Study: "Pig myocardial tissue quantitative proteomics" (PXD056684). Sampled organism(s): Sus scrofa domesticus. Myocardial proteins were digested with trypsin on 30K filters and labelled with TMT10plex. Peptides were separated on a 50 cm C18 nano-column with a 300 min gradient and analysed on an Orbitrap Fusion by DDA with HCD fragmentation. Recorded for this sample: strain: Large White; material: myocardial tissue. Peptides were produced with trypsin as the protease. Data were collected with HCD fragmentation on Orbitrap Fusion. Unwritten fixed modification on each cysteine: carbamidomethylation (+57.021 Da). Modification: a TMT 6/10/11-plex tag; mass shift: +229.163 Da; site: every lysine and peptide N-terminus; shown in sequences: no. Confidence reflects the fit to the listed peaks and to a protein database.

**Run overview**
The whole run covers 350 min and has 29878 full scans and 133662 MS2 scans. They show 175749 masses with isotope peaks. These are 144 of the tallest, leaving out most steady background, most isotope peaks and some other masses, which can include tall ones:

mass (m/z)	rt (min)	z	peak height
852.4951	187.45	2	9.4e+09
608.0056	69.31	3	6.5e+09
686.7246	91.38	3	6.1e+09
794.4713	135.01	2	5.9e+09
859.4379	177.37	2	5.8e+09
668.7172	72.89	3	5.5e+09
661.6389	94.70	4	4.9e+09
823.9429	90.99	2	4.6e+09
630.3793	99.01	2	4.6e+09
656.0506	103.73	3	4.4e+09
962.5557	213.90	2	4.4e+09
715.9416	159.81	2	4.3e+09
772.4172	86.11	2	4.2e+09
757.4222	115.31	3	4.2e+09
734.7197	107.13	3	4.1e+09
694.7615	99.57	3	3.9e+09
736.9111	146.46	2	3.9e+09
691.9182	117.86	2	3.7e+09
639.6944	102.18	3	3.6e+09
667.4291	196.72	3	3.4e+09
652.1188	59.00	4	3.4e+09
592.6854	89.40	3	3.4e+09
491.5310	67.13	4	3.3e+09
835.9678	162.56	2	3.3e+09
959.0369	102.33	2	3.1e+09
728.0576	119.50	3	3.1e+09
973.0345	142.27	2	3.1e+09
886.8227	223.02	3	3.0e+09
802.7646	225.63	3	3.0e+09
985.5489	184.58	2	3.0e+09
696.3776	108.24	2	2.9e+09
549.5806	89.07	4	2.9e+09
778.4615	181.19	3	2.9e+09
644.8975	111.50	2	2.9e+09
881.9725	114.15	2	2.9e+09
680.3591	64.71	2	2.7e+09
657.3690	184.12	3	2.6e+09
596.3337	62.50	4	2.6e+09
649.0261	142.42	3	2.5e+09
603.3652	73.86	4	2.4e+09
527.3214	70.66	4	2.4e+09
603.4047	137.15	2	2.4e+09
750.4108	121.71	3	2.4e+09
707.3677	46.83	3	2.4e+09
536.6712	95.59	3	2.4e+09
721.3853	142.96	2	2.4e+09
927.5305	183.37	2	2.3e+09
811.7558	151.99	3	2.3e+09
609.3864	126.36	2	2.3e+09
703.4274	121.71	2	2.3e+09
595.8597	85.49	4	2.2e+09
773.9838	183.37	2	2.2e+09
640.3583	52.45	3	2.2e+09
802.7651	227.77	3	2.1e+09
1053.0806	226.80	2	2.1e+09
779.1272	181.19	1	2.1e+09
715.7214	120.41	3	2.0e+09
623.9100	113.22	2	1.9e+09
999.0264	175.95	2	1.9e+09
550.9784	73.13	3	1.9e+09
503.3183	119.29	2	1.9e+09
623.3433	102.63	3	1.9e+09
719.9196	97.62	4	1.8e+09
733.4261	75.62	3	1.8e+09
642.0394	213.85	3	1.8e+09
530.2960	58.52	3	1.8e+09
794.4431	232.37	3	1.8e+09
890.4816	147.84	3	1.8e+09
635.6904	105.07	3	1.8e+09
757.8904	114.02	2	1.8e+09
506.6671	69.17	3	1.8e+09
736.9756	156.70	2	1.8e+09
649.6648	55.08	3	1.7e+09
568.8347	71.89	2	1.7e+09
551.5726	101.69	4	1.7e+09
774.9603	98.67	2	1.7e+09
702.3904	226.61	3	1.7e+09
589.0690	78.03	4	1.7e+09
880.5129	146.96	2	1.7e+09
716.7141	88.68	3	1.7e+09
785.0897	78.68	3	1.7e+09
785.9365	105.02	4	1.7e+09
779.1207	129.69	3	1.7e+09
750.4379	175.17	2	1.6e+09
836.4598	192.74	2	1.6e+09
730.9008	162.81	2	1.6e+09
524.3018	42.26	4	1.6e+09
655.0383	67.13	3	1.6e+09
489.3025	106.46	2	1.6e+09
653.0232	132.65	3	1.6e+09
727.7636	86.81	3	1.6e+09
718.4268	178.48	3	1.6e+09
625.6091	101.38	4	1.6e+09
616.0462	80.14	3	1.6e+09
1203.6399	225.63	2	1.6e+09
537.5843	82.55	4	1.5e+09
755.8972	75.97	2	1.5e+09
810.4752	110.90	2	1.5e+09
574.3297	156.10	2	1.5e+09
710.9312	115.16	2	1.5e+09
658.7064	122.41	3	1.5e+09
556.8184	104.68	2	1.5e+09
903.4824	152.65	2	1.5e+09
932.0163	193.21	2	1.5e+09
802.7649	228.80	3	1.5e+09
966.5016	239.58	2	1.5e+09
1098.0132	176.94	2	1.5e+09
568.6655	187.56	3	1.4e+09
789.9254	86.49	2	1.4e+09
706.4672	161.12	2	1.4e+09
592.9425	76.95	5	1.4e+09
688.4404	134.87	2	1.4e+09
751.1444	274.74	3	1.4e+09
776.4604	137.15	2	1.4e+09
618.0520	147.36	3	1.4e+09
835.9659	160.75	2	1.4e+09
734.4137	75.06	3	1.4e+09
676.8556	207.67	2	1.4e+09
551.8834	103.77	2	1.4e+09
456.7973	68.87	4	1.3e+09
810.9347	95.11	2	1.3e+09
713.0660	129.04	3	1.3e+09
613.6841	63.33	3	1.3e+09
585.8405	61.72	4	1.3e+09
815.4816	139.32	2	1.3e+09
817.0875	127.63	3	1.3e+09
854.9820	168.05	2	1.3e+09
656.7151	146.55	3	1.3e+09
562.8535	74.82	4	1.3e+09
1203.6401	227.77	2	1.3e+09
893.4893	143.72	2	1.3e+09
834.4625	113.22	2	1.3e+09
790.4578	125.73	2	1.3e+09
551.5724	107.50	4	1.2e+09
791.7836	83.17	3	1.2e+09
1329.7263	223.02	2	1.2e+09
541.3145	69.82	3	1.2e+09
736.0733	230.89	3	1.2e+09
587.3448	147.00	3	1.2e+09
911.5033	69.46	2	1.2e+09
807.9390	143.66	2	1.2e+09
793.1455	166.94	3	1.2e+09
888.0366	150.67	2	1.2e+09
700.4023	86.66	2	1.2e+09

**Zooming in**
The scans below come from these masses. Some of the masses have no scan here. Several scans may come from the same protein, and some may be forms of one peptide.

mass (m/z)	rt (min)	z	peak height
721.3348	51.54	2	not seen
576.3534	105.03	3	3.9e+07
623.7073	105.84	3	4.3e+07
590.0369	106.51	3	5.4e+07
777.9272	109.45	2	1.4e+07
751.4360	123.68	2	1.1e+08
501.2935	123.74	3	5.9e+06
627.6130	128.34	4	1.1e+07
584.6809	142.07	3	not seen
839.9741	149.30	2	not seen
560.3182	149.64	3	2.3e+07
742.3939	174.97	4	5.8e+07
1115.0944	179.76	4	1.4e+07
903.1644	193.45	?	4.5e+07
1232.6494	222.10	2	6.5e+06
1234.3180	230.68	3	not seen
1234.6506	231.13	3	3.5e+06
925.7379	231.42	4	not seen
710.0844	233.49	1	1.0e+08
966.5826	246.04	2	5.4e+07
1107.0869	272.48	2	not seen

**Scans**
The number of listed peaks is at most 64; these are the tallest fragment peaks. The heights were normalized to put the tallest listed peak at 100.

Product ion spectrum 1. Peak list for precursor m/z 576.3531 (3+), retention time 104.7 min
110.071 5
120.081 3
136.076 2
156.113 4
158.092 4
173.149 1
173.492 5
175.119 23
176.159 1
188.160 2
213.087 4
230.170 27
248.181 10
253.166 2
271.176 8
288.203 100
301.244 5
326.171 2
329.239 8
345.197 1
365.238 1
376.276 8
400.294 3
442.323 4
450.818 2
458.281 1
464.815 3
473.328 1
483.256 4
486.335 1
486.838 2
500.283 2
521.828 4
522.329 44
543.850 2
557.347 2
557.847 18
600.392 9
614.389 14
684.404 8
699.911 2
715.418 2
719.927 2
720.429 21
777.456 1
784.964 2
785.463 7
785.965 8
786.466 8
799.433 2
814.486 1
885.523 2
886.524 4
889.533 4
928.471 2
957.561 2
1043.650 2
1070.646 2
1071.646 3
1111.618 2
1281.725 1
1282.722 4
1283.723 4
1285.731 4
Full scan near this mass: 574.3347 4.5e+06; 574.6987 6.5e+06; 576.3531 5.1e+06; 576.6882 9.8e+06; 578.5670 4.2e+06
Interpreted peaks: y1-NH3 at 158.092, y1 at 175.119, int(PD) at 213.087, cleaved tag at 230.170, y2-NH3 at 271.176, y2 at 288.203, a1 at 301.244, int(LPD) at 326.171, b1 at 329.239, b3++ at 400.294, b2 at 442.323, b4++ at 464.815, y4-NH3 at 483.256, y4 at 500.283, b5++ at 522.329, b6++ at 557.847, int(LKE) at 600.392, b7++ at 614.389, y6 at 684.404, y10++ at 699.911, int(LKED) at 715.418, b9++ at 720.429, y7 at 799.433, y8 at 928.471, b5 at 1043.650, y9 at 1285.731
Match: VLKEDALPDLR
Confidence: confident
From: Basigin (BSG, A0A0B8RT65)

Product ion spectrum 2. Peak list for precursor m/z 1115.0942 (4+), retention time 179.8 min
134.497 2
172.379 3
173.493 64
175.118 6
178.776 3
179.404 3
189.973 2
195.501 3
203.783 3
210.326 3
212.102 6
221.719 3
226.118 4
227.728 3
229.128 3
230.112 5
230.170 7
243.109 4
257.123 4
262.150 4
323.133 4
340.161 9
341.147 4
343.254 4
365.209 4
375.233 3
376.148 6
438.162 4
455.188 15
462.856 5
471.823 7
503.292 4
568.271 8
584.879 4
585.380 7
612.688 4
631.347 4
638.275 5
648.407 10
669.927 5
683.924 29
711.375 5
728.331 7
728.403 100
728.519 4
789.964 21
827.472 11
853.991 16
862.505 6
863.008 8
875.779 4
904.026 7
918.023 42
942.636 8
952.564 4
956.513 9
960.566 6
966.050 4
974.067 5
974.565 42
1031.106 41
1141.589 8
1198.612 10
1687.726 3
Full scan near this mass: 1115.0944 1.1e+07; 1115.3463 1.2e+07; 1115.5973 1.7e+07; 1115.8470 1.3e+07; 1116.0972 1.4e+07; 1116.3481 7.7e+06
Interpreted peaks: y1 at 175.118, int(PN) at 212.102, int(PQ) at 226.118, int(QQ-CO) at 229.128, cleaved tag at 230.170, int(NQ) at 243.109, int(QQ) at 257.123, y2 at 262.150, int(PNQ) at 340.161, int(PDQ) at 341.147, b1 at 343.254, y3 at 375.233, int(PNQD) at 455.188, b4++ at 471.823, y5 at 503.292, int(PNQDL) at 568.271, b3 at 585.380, y7 at 631.347, b7++ at 648.407, b8++ at 683.924, y8-NH3 at 711.375, y8 at 728.403, b10++ at 789.964, y9 at 827.472, b11++ at 853.991, b12++ at 918.023, b4 at 942.636, y10 at 956.513, b13-NH3++ at 966.050, b13++ at 974.565, b14++ at 1031.106, y12 at 1141.589, y13 at 1198.612
Match: LIEKPQQAPDQQLLPNQDLSSTVEGAGGQEVPGAGALSR
Confidence: confident
From: Perilipin-4 (A0A8D1S0Y1)

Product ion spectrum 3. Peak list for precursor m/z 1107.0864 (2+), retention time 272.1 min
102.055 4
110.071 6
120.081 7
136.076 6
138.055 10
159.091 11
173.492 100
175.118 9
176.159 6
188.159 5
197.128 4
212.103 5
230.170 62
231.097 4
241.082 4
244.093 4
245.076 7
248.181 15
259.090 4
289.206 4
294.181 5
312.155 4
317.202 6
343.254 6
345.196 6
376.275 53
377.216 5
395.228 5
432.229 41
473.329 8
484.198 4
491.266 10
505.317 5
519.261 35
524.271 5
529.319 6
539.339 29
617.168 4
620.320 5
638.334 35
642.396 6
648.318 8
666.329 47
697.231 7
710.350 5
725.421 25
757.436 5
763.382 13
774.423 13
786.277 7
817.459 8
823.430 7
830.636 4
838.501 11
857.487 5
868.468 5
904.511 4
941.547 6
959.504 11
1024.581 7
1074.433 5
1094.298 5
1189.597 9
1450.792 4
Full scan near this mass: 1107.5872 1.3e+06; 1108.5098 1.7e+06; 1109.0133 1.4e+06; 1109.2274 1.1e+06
Interpreted peaks: immonium E at 102.055, immonium F at 120.081, immonium Y at 136.076, immonium W at 159.091, int(PV) at 197.128, cleaved tag at 230.170, int(TE) at 231.097, a1 at 289.206, int(PPV) at 294.181, b1 at 317.202, y1 at 376.275, int(PPVT) at 395.228, b2 at 432.229, a3 at 491.266, b3 at 519.261, int(PPVTE) at 524.271, y2 at 539.339, a4 at 638.334, b4-H2O at 648.318, b4 at 666.329, int(PPVTEW) at 710.350, y3 at 725.421, b5 at 763.382, y10++ at 774.423, y4 at 838.501, b7 at 959.504, y5 at 1024.581, b9 at 1189.597, y9 at 1450.792
Match: SDSFPPVTEWLWYK
Confidence: confident
From: Basigin (BSG, A0A0B8RT65)

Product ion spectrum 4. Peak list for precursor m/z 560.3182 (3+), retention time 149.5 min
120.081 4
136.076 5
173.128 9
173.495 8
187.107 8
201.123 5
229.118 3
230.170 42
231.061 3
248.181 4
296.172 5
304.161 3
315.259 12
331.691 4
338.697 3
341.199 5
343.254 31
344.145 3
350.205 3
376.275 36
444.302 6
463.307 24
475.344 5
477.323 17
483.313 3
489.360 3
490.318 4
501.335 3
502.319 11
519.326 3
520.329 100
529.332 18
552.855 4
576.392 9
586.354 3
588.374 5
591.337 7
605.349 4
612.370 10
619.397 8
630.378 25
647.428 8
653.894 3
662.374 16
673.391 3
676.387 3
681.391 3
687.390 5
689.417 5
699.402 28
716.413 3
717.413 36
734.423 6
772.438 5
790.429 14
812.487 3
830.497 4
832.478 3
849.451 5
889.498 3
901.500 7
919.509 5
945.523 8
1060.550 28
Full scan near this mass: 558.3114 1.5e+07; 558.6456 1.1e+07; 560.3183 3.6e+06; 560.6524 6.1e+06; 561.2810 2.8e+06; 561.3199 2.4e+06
Interpreted peaks: int(SI-CO) at 173.128, int(SI) at 201.123, int(ID) at 229.118, cleaved tag at 230.170, int(DD) at 231.061, a1 at 315.259, b1 at 343.254, int(IDD) at 344.145, y1 at 376.275, y2 at 463.307, a2 at 501.335, y3-H2O at 502.319, y3 at 520.329, b2 at 529.332, b3-H2O at 612.370, y4 at 619.397, b3 at 630.378, a4 at 689.417, b4-H2O at 699.402, y5-H2O at 716.413, b4 at 717.413, y5 at 734.423, b5-H2O at 812.487, b5 at 830.497, y6 at 849.451, b6 at 945.523, b7 at 1060.550
Match: IWTSIDDVGSK
Confidence: confident
From: Basigin (BSG, A0A0B8RT65)

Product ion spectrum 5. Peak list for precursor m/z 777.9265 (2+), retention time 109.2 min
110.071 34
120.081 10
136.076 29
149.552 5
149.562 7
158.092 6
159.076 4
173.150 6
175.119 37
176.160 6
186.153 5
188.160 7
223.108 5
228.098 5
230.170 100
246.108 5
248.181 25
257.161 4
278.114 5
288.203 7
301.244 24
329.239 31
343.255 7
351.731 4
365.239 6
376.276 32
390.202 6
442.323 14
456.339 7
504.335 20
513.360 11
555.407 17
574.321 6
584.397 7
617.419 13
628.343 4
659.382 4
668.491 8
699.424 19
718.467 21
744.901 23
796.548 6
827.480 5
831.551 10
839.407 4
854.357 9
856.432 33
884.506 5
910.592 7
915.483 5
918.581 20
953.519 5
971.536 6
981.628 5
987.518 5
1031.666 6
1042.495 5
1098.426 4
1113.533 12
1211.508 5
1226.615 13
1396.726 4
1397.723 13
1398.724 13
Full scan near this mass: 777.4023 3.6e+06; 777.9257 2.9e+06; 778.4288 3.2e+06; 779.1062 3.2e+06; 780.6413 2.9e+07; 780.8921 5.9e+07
Interpreted peaks: immonium F at 120.081, immonium Y at 136.076, y1-NH3 at 158.092, y1 at 175.119, cleaved tag at 230.170, y2-NH3 at 257.161, a1 at 301.244, b1 at 329.239, b2 at 442.323, b3 at 513.360, b4 at 584.397, b5 at 699.424, b6 at 827.480, y7-NH3 at 839.407, y7 at 856.432, b7 at 884.506, b8-H2O at 953.519, b8 at 971.536, y9 at 1042.495, y10 at 1113.533, y11 at 1226.615
Match: VLAADQGSYFVR
Confidence: confident
From: Perilipin-4 (A0A8D1S0Y1)

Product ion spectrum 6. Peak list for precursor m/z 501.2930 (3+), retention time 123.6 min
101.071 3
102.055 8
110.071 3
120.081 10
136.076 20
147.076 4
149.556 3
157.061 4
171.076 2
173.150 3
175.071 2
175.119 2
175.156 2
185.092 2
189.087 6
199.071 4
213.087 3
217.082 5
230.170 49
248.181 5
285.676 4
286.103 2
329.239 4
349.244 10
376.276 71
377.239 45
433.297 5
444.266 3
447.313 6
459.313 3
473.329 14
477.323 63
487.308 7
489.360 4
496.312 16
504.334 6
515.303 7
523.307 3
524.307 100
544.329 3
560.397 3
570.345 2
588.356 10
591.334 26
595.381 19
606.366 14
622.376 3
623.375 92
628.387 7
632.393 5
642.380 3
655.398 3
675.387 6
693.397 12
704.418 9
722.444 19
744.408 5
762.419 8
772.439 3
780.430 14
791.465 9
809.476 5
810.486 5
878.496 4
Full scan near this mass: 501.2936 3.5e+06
Interpreted peaks: immonium E at 102.055, immonium F at 120.081, int(SS-CO) at 147.076, int(SS-H2O) at 157.061, int(SS) at 175.071, int(SE-CO) at 189.087, int(SE-H2O) at 199.071, int(SE) at 217.082, cleaved tag at 230.170, a1 at 349.244, y1 at 376.276, b1 at 377.239, y2-H2O at 459.313, y2 at 477.323, a2 at 496.312, b2 at 524.307, y3-H2O at 588.356, a3 at 595.381, y3 at 606.366, b3 at 623.375, y4-H2O at 675.387, y4 at 693.397, b4 at 722.444, y5-H2O at 762.419, y5 at 780.430, b5-H2O at 791.465, b5 at 809.476, b5 M+1 at 810.486, b6-H2O at 878.496
Match: FFVVSSETK
Confidence: confident
From: Basigin (BSG, A0A0B8RT65)

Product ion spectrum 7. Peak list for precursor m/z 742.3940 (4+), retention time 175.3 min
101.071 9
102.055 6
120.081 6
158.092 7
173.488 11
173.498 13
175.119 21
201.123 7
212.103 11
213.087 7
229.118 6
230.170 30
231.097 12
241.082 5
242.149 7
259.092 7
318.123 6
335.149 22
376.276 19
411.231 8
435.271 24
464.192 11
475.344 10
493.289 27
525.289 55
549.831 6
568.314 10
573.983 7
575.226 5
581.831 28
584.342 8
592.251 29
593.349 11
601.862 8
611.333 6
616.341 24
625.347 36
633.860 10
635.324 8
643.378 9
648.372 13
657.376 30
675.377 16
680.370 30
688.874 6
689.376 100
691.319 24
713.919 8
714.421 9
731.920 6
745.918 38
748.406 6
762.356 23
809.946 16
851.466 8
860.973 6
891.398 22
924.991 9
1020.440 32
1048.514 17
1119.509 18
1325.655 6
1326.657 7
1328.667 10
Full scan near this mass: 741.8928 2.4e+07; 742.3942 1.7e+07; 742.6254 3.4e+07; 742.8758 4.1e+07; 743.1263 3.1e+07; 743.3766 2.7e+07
Interpreted peaks: no ion series assigned
Match: no peptide assigned
Seems to contain ions of: KM(+15.99)EADLSQLQTEVEEAVQECR/4 at m/z 742.62, with y1 at 175.119, y2 at 335.149, y3 at 464.192, y4 at 592.251, y5 at 691.319, y6 at 762.356, y7 at 891.398, y8 at 1020.440, y9 at 1119.509

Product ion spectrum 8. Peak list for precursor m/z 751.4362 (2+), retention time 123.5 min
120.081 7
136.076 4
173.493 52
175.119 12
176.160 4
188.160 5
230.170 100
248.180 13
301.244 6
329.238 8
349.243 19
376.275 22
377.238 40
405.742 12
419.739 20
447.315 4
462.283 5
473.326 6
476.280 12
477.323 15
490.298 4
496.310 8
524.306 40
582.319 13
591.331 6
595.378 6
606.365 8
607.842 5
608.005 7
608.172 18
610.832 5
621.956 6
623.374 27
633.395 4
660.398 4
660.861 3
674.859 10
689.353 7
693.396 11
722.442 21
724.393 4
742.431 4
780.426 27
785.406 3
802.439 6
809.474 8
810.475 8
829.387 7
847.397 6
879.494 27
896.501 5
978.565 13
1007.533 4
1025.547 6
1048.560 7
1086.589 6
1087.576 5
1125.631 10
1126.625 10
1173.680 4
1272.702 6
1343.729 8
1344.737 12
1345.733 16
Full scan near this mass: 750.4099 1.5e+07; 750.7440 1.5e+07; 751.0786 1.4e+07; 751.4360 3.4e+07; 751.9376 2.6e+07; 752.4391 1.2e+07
The same neutral mass as scan 6, at another charge and at about the same time. Shared peaks include that scan's b3, b4, b5, y1, y2, y3, y4 and y5.
Interpreted peaks: immonium F at 120.081, cleaved tag at 230.170, a1 at 349.243, y1 at 376.275, b1 at 377.238, y2 at 477.323, a2 at 496.310, b2 at 524.306, a3 at 595.378, y3 at 606.365, b3 at 623.374, y4 at 693.396, b4 at 722.442, p-H2O++ at 742.431, y5 at 780.426, b5 at 809.474, b5 M+1 at 810.475, y6 at 879.494, b6 at 896.501, y7 at 978.565, b7-H2O at 1007.533, b7 at 1025.547, y8 at 1125.631, y8 M+1 at 1126.625
Match: FFVVSSETK
Confidence: confident
From: Basigin (BSG, A0A0B8RT65)

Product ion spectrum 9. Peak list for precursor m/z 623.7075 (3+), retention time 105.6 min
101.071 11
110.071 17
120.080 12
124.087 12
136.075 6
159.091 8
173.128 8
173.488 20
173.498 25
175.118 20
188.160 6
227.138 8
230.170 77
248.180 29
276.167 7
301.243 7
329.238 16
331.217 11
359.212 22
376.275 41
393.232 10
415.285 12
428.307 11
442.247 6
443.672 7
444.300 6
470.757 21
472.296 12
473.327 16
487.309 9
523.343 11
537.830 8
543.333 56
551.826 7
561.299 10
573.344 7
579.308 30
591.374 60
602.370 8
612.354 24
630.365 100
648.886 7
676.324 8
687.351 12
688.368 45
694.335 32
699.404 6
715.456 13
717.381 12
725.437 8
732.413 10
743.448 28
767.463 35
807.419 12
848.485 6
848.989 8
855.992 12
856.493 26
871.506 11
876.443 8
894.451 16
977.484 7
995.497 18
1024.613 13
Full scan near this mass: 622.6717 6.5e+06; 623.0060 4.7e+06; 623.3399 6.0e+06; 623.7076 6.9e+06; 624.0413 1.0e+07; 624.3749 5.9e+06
Interpreted peaks: immonium F at 120.080, cleaved tag at 230.170, a1 at 331.217, b1 at 359.212, y1 at 376.275, a2 at 444.300, b2 at 472.296, y2 at 523.343, b6++ at 551.826, b3 at 573.344, y6++ at 591.374, y7++ at 648.886, b4 at 688.368, y8++ at 699.404, y4 at 767.463
Match: EITN(+0.98)GKPFFK
Confidence: confident
From: Fibrillin-1 (FBN1, Q9TV36)

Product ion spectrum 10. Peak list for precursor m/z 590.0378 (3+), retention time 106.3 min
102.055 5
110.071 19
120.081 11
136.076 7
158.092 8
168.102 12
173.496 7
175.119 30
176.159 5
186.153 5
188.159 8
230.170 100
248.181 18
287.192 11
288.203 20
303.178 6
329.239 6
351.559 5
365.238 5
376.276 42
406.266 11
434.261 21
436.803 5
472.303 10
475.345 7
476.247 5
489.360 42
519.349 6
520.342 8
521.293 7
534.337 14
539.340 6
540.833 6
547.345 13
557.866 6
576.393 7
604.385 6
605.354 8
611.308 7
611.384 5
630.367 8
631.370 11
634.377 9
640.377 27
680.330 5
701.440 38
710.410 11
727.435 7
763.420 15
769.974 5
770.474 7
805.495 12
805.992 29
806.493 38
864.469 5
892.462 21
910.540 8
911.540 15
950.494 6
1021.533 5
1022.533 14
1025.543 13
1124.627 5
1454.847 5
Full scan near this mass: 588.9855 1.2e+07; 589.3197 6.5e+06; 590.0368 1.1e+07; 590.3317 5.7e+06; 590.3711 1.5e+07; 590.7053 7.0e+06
Interpreted peaks: immonium F at 120.081, immonium Y at 136.076, cleaved tag at 230.170, b1 at 287.192, y1 at 376.276, a2 at 406.266, b2 at 434.261, y2 at 489.360, a3 at 519.349, b5++ at 534.337, b3 at 547.345, y3 at 604.385, y6++ at 611.384, b7-H2O++ at 631.370, b7++ at 640.377, y4 at 701.440, b4 at 710.410
Match: GFIYKPDLK
Confidence: confident
From: Fibrillin-1 (FBN1, Q9TV36)

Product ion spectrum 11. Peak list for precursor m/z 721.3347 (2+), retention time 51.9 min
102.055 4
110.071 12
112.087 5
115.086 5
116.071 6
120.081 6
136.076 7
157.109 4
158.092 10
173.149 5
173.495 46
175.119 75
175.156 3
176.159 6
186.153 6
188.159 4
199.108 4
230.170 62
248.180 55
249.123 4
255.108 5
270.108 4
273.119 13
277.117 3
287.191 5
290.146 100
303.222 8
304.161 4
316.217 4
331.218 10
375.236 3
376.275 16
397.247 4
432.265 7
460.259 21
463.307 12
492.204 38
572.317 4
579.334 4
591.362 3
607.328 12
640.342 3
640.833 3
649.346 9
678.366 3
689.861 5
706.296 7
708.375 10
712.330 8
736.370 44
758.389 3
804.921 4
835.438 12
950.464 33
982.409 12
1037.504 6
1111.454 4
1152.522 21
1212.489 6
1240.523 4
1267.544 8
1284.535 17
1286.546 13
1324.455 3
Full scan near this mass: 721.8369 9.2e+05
Interpreted peaks: immonium E at 102.055, immonium R-NH3 at 112.087, immonium F at 120.081, y1-H2O at 157.109, y1-NH3 at 158.092, y1 at 175.119, cleaved tag at 230.170, int(EF-CO) at 249.123, y2-NH3 at 273.119, int(EF) at 277.117, y2 at 290.146, a1 at 303.222, b1 at 331.218, a2 at 432.265, b2 at 460.259, y4 at 492.204, a3 at 579.334, b3 at 607.328, y6 at 706.296, a4 at 708.375, p-H2O++ at 712.330, b4 at 736.370, b5 at 835.438, b6 at 950.464, y8 at 982.409, b7 at 1037.504, y9 at 1111.454, b8 at 1152.522, b9 at 1267.544
Match: TEFEVDSDDR
Confidence: confident
From: Basigin (BSG, A0A0B8RT65)

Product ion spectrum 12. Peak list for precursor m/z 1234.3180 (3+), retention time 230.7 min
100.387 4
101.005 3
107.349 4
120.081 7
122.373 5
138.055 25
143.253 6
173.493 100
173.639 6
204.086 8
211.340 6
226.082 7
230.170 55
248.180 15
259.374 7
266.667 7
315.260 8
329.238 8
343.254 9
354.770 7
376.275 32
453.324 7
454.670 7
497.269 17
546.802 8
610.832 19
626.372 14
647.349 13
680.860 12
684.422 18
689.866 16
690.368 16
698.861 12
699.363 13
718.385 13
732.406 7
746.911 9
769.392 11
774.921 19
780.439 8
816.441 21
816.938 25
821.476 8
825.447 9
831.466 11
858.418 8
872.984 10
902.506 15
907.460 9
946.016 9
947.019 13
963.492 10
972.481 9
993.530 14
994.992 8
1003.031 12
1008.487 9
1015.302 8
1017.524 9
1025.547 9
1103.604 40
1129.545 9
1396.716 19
Interpreted peaks: cleaved tag at 230.170, b1 at 329.238, b8++ at 497.269, b9++ at 546.802, b10++ at 610.832, y7 at 647.349, b12-H2O++ at 680.860, b5 at 684.422, b12++ at 689.866, b12++ M+1 at 690.368, y15++ at 698.861, y15++ M+1 at 699.363, y8 at 718.385, b14++ at 774.921, b15-H2O++ at 816.441, b15-NH3++ at 816.938, b6 at 821.476, b15++ at 825.447, y9 at 831.466, b16-H2O++ at 872.984, y10 at 902.506, b17++ at 946.016, b8 at 993.530, b18++ at 1003.031, y11 at 1017.524, y15 at 1396.716
Match: VGNLAHGDVQTGLGTIQNWLPGPQDAIAGGLASSR picked at isotope +1
Confidence: confident
From: Perilipin-4 (A0A8D1S0Y1)

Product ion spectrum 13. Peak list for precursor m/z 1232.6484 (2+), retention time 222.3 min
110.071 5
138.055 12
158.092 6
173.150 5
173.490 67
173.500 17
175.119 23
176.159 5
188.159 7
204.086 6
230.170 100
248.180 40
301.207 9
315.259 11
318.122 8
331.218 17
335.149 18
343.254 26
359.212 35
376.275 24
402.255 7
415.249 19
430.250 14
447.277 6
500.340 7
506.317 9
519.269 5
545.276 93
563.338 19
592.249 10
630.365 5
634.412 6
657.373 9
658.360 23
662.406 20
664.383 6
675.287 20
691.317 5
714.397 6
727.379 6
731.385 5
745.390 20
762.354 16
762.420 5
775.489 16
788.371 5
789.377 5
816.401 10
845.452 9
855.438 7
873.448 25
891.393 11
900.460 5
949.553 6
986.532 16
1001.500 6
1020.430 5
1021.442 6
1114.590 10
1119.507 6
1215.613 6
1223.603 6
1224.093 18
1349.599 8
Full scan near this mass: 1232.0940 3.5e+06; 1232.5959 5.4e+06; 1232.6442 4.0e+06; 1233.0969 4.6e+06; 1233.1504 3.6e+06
Interpreted peaks: y1-NH3 at 158.092, y1 at 175.119, cleaved tag at 230.170, a1 at 315.259, b1 at 343.254, b2 at 506.317, y4 at 519.269, b3 at 563.338, a4 at 634.412, b4 at 662.406, b5 at 775.489, y7 at 816.401, b7 at 949.553
Match: LYGVISSAASVEELPAECLAR
Confidence: probable
From: Perilipin-4 (A0A8D1S0Y1)

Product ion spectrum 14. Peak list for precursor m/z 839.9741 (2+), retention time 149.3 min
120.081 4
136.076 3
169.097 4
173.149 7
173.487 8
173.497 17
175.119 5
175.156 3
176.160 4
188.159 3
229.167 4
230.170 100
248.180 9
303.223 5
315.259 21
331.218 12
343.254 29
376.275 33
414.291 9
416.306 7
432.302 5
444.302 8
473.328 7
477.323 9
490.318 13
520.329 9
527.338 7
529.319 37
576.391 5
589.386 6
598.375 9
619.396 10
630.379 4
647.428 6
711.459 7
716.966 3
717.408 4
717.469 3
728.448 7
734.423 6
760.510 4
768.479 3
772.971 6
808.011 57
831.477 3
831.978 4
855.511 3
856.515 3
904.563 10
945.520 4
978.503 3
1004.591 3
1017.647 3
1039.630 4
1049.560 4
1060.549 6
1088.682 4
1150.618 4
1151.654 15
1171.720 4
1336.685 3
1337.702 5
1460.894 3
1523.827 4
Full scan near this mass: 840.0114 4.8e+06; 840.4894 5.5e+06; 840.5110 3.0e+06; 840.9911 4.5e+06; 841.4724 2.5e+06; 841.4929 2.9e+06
Same neutral mass as scan 4, at another charge and at about the same time. Shared peaks include that scan's b3, b4, b6, b7, y1, y3, y4 and y5.
Interpreted peaks: cleaved tag at 230.170, a1 at 315.259, b1 at 343.254, y1 at 376.275, y3 at 520.329, y4 at 619.396, b3 at 630.379, b4 at 717.408, y5 at 734.423, b6 at 945.520, y8 at 1049.560, b7 at 1060.549, y9 at 1150.618, y10 at 1336.685
Match: IWTSIDDVGSK
Confidence: confident
From: Basigin (BSG, A0A0B8RT65)
Another precursor seems to contribute: TLM(+15.99)ALGSLAVTK/2 at m/z 840.01, with b2 at 444.302, y2 at 477.323, y3 at 576.391, y4 at 647.428, y5 at 760.510, y7 at 904.563, y8 at 1017.647, y9 at 1088.682

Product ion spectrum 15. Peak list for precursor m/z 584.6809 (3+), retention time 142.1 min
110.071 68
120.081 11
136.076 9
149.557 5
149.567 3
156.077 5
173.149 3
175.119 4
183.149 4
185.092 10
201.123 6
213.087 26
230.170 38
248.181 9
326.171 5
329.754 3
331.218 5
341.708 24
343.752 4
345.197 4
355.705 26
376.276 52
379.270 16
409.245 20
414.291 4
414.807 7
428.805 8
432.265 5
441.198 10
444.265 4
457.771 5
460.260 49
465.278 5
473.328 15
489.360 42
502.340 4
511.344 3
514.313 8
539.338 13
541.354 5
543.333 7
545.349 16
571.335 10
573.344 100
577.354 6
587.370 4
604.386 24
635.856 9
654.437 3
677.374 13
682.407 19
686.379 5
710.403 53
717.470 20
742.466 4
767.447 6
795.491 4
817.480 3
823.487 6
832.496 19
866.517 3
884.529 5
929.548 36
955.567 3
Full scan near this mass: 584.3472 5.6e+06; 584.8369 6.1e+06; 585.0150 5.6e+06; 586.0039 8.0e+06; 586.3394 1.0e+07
Interpreted peaks: immonium H at 110.071, int(PD-CO) at 185.092, int(PD) at 213.087, cleaved tag at 230.170, int(IPD) at 326.171, b1 at 331.218, b4++ at 355.705, y1 at 376.276, a2 at 432.265, int(PDLD) at 441.198, b2 at 460.260, y6++ at 465.278, y2 at 489.360, a3 at 545.349, b3 at 573.344, y3 at 604.386, a4 at 682.407, b4 at 710.403, y4 at 717.470, a5 at 795.491, b5 at 823.487, y5 at 832.496, y6 at 929.548
Match: TELHIPDLDLK
Confidence: confident
From: Basigin (BSG, A0A0B8RT65)

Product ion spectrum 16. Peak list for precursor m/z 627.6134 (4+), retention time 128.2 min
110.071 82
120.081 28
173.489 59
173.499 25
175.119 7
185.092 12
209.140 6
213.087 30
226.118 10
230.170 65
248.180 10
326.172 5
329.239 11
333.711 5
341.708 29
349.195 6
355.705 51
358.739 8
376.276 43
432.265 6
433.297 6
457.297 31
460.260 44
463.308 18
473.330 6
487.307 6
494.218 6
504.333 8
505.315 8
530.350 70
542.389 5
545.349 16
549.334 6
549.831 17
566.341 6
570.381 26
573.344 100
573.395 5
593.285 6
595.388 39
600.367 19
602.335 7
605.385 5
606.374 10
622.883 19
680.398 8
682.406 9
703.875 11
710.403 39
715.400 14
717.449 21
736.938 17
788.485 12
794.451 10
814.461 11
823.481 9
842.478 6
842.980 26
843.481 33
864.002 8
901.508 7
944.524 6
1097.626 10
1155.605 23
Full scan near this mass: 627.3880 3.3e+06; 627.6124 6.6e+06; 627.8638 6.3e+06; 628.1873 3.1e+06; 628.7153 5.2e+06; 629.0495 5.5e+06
Relative to scan 15, this peptide measures about 755.40 Da heavier. The peaks in common include scan 15's b2, b3, b4, b4++, b5 and y1. Moved by the same mass, divided by the ion's charge: that scan's y6++ to 842.980 (y11++ here).
Interpreted peaks: immonium H at 110.071, int(PD-CO) at 185.092, int(PD) at 213.087, cleaved tag at 230.170, int(IPD) at 326.172, b4++ at 355.705, y1 at 376.276, a2 at 432.265, y2 at 433.297, b2 at 460.260, int(KE) at 487.307, y3 at 530.350, a3 at 545.349, y6++ at 566.341, b3 at 573.344, int(KED) at 602.335, y7++ at 622.883, y8++ at 680.398, a4 at 682.406, b4 at 710.403, y9++ at 736.938, y10++ at 794.451, b5 at 823.481, y11++ at 842.980, y11++ M+1 at 843.481
Match: TELHIPDLDLKEDPGK
Confidence: confident
From: Basigin (BSG, A0A0B8RT65)

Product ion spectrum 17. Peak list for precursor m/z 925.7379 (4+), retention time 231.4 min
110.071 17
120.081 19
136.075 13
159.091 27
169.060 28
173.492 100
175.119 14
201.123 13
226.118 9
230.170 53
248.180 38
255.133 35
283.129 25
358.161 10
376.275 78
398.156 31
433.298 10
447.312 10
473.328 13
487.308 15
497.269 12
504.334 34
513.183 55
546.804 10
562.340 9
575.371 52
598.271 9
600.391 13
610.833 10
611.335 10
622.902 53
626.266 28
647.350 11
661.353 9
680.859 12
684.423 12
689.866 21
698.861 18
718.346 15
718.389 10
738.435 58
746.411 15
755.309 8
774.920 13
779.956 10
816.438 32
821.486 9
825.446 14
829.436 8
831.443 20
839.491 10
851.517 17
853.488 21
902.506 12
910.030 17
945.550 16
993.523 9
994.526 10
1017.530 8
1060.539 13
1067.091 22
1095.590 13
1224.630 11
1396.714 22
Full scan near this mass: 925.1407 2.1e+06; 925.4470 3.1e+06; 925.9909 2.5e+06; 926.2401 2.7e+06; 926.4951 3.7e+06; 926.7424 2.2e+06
Interpreted peaks: immonium H at 110.071, immonium W at 159.091, y1 at 175.119, cleaved tag at 230.170, b8++ at 497.269, b9++ at 546.804, b10++ at 610.833, b10++ M+1 at 611.335, y7 at 647.350, b11++ at 661.353, b12-H2O++ at 680.859, b5 at 684.423, b12++ at 689.866, y15++ at 698.861, y8 at 718.389, b13++ at 746.411, b14++ at 774.920, b15-H2O++ at 816.438, b6 at 821.486, b15++ at 825.446, y10 at 902.506, b8 at 993.523, b18-NH3++ at 994.526, y11 at 1017.530, y13-H2O at 1224.630, y15 at 1396.714
Match: VGNLAHGDVQTGLGTIQNWLPGPQDAIAGGLASSR
Confidence: probable
From: Perilipin-4 (A0A8D1S0Y1)

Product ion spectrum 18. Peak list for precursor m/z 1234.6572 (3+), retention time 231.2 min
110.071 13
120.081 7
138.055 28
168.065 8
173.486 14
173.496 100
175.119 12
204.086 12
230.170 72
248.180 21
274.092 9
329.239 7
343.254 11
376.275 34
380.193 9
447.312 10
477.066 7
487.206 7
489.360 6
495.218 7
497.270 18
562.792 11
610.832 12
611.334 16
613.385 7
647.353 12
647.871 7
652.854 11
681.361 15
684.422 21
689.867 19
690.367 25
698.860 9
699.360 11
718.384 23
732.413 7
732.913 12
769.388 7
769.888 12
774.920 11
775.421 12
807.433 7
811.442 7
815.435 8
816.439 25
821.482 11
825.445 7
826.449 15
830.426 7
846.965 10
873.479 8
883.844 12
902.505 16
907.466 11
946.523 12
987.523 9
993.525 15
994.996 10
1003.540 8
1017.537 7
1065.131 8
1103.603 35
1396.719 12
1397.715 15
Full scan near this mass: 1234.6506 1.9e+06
Interpreted peaks: immonium H at 110.071, y1 at 175.119, cleaved tag at 230.170, b1 at 329.239, int(PGPQ) at 380.193, int(PGPQD) at 495.218, b8++ at 497.270, b10++ at 610.832, b10++ M+1 at 611.334, b4 at 613.385, y7 at 647.353, b5 at 684.422, b12++ at 689.867, b12++ M+1 at 690.367, y15++ at 698.860, y15++ M+1 at 699.360, y8 at 718.384, b14++ at 774.920, b14++ M+1 at 775.421, b15-H2O++ at 816.439, b6 at 821.482, b15++ at 825.445, b16-NH3++ at 873.479, y10 at 902.505, b8 at 993.525, y11 at 1017.537, y15 at 1396.719, y15 M+1 at 1397.715
Match: VGNLAHGDVQTGLGTIQNWLPGPQDAIAGGLASSR picked at isotope +2
Confidence: likely
Alternative assignments: VGNLAHGDVQTGLGTIQN(+0.98)WLPGPQDAIAGGLASSR picked at isotope +1 (unlikely)
From: Perilipin-4 (A0A8D1S0Y1)

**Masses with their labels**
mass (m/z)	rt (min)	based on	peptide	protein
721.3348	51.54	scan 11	TEFEVDSDDR	BSG
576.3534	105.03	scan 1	VLKEDALPDLR	BSG
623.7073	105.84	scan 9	EITN(+0.98)GKPFFK	FBN1
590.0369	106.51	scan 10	GFIYKPDLK	FBN1
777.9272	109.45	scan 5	VLAADQGSYFVR	Perilipin-4 (A0A8D1S0Y1)
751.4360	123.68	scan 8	FFVVSSETK	BSG
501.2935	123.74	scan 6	FFVVSSETK	BSG
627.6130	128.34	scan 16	TELHIPDLDLKEDPGK	BSG
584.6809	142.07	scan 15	TELHIPDLDLK	BSG
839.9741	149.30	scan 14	IWTSIDDVGSK	BSG
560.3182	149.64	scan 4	IWTSIDDVGSK	BSG
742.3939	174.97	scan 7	unknown	-
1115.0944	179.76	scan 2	LIEKPQQAPDQQLLPNQDLSSTVEGAGGQEVPGAGALSR	Perilipin-4 (A0A8D1S0Y1)
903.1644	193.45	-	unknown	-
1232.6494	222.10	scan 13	LYGVISSAASVEELPAECLAR	Perilipin-4 (A0A8D1S0Y1)
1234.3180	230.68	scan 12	VGNLAHGDVQTGLGTIQNWLPGPQDAIAGGLASSR picked at isotope +1	Perilipin-4 (A0A8D1S0Y1)
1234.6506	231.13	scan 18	VGNLAHGDVQTGLGTIQNWLPGPQDAIAGGLASSR picked at isotope +2 (uncertain)	Perilipin-4 (A0A8D1S0Y1)
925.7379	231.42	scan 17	VGNLAHGDVQTGLGTIQNWLPGPQDAIAGGLASSR	Perilipin-4 (A0A8D1S0Y1)
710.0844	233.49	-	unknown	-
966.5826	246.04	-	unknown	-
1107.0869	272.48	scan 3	SDSFPPVTEWLWYK	BSG

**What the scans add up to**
- Scans 1, 3, 4, 6, 8, 11, 14, 15 and 16: 7 peptides of Basigin (BSG, A0A0B8RT65). These scans cover residues 26-36, 61-81, 128-141 and 158-182 of its 269 residues.
- Scans 2, 5, 12, 13, 17 and 18: 4 peptides of Perilipin-4 (A0A8D1S0Y1). These scans cover residues 1202-1236, 1346-1357, 1397-1435 and 1475-1495 of its 1536 residues.
- Scans 9 and 10: 2 peptides of Fibrillin-1 (FBN1, Q9TV36). These scans cover residues 795-803 and 1018-1027 of its 2871 residues.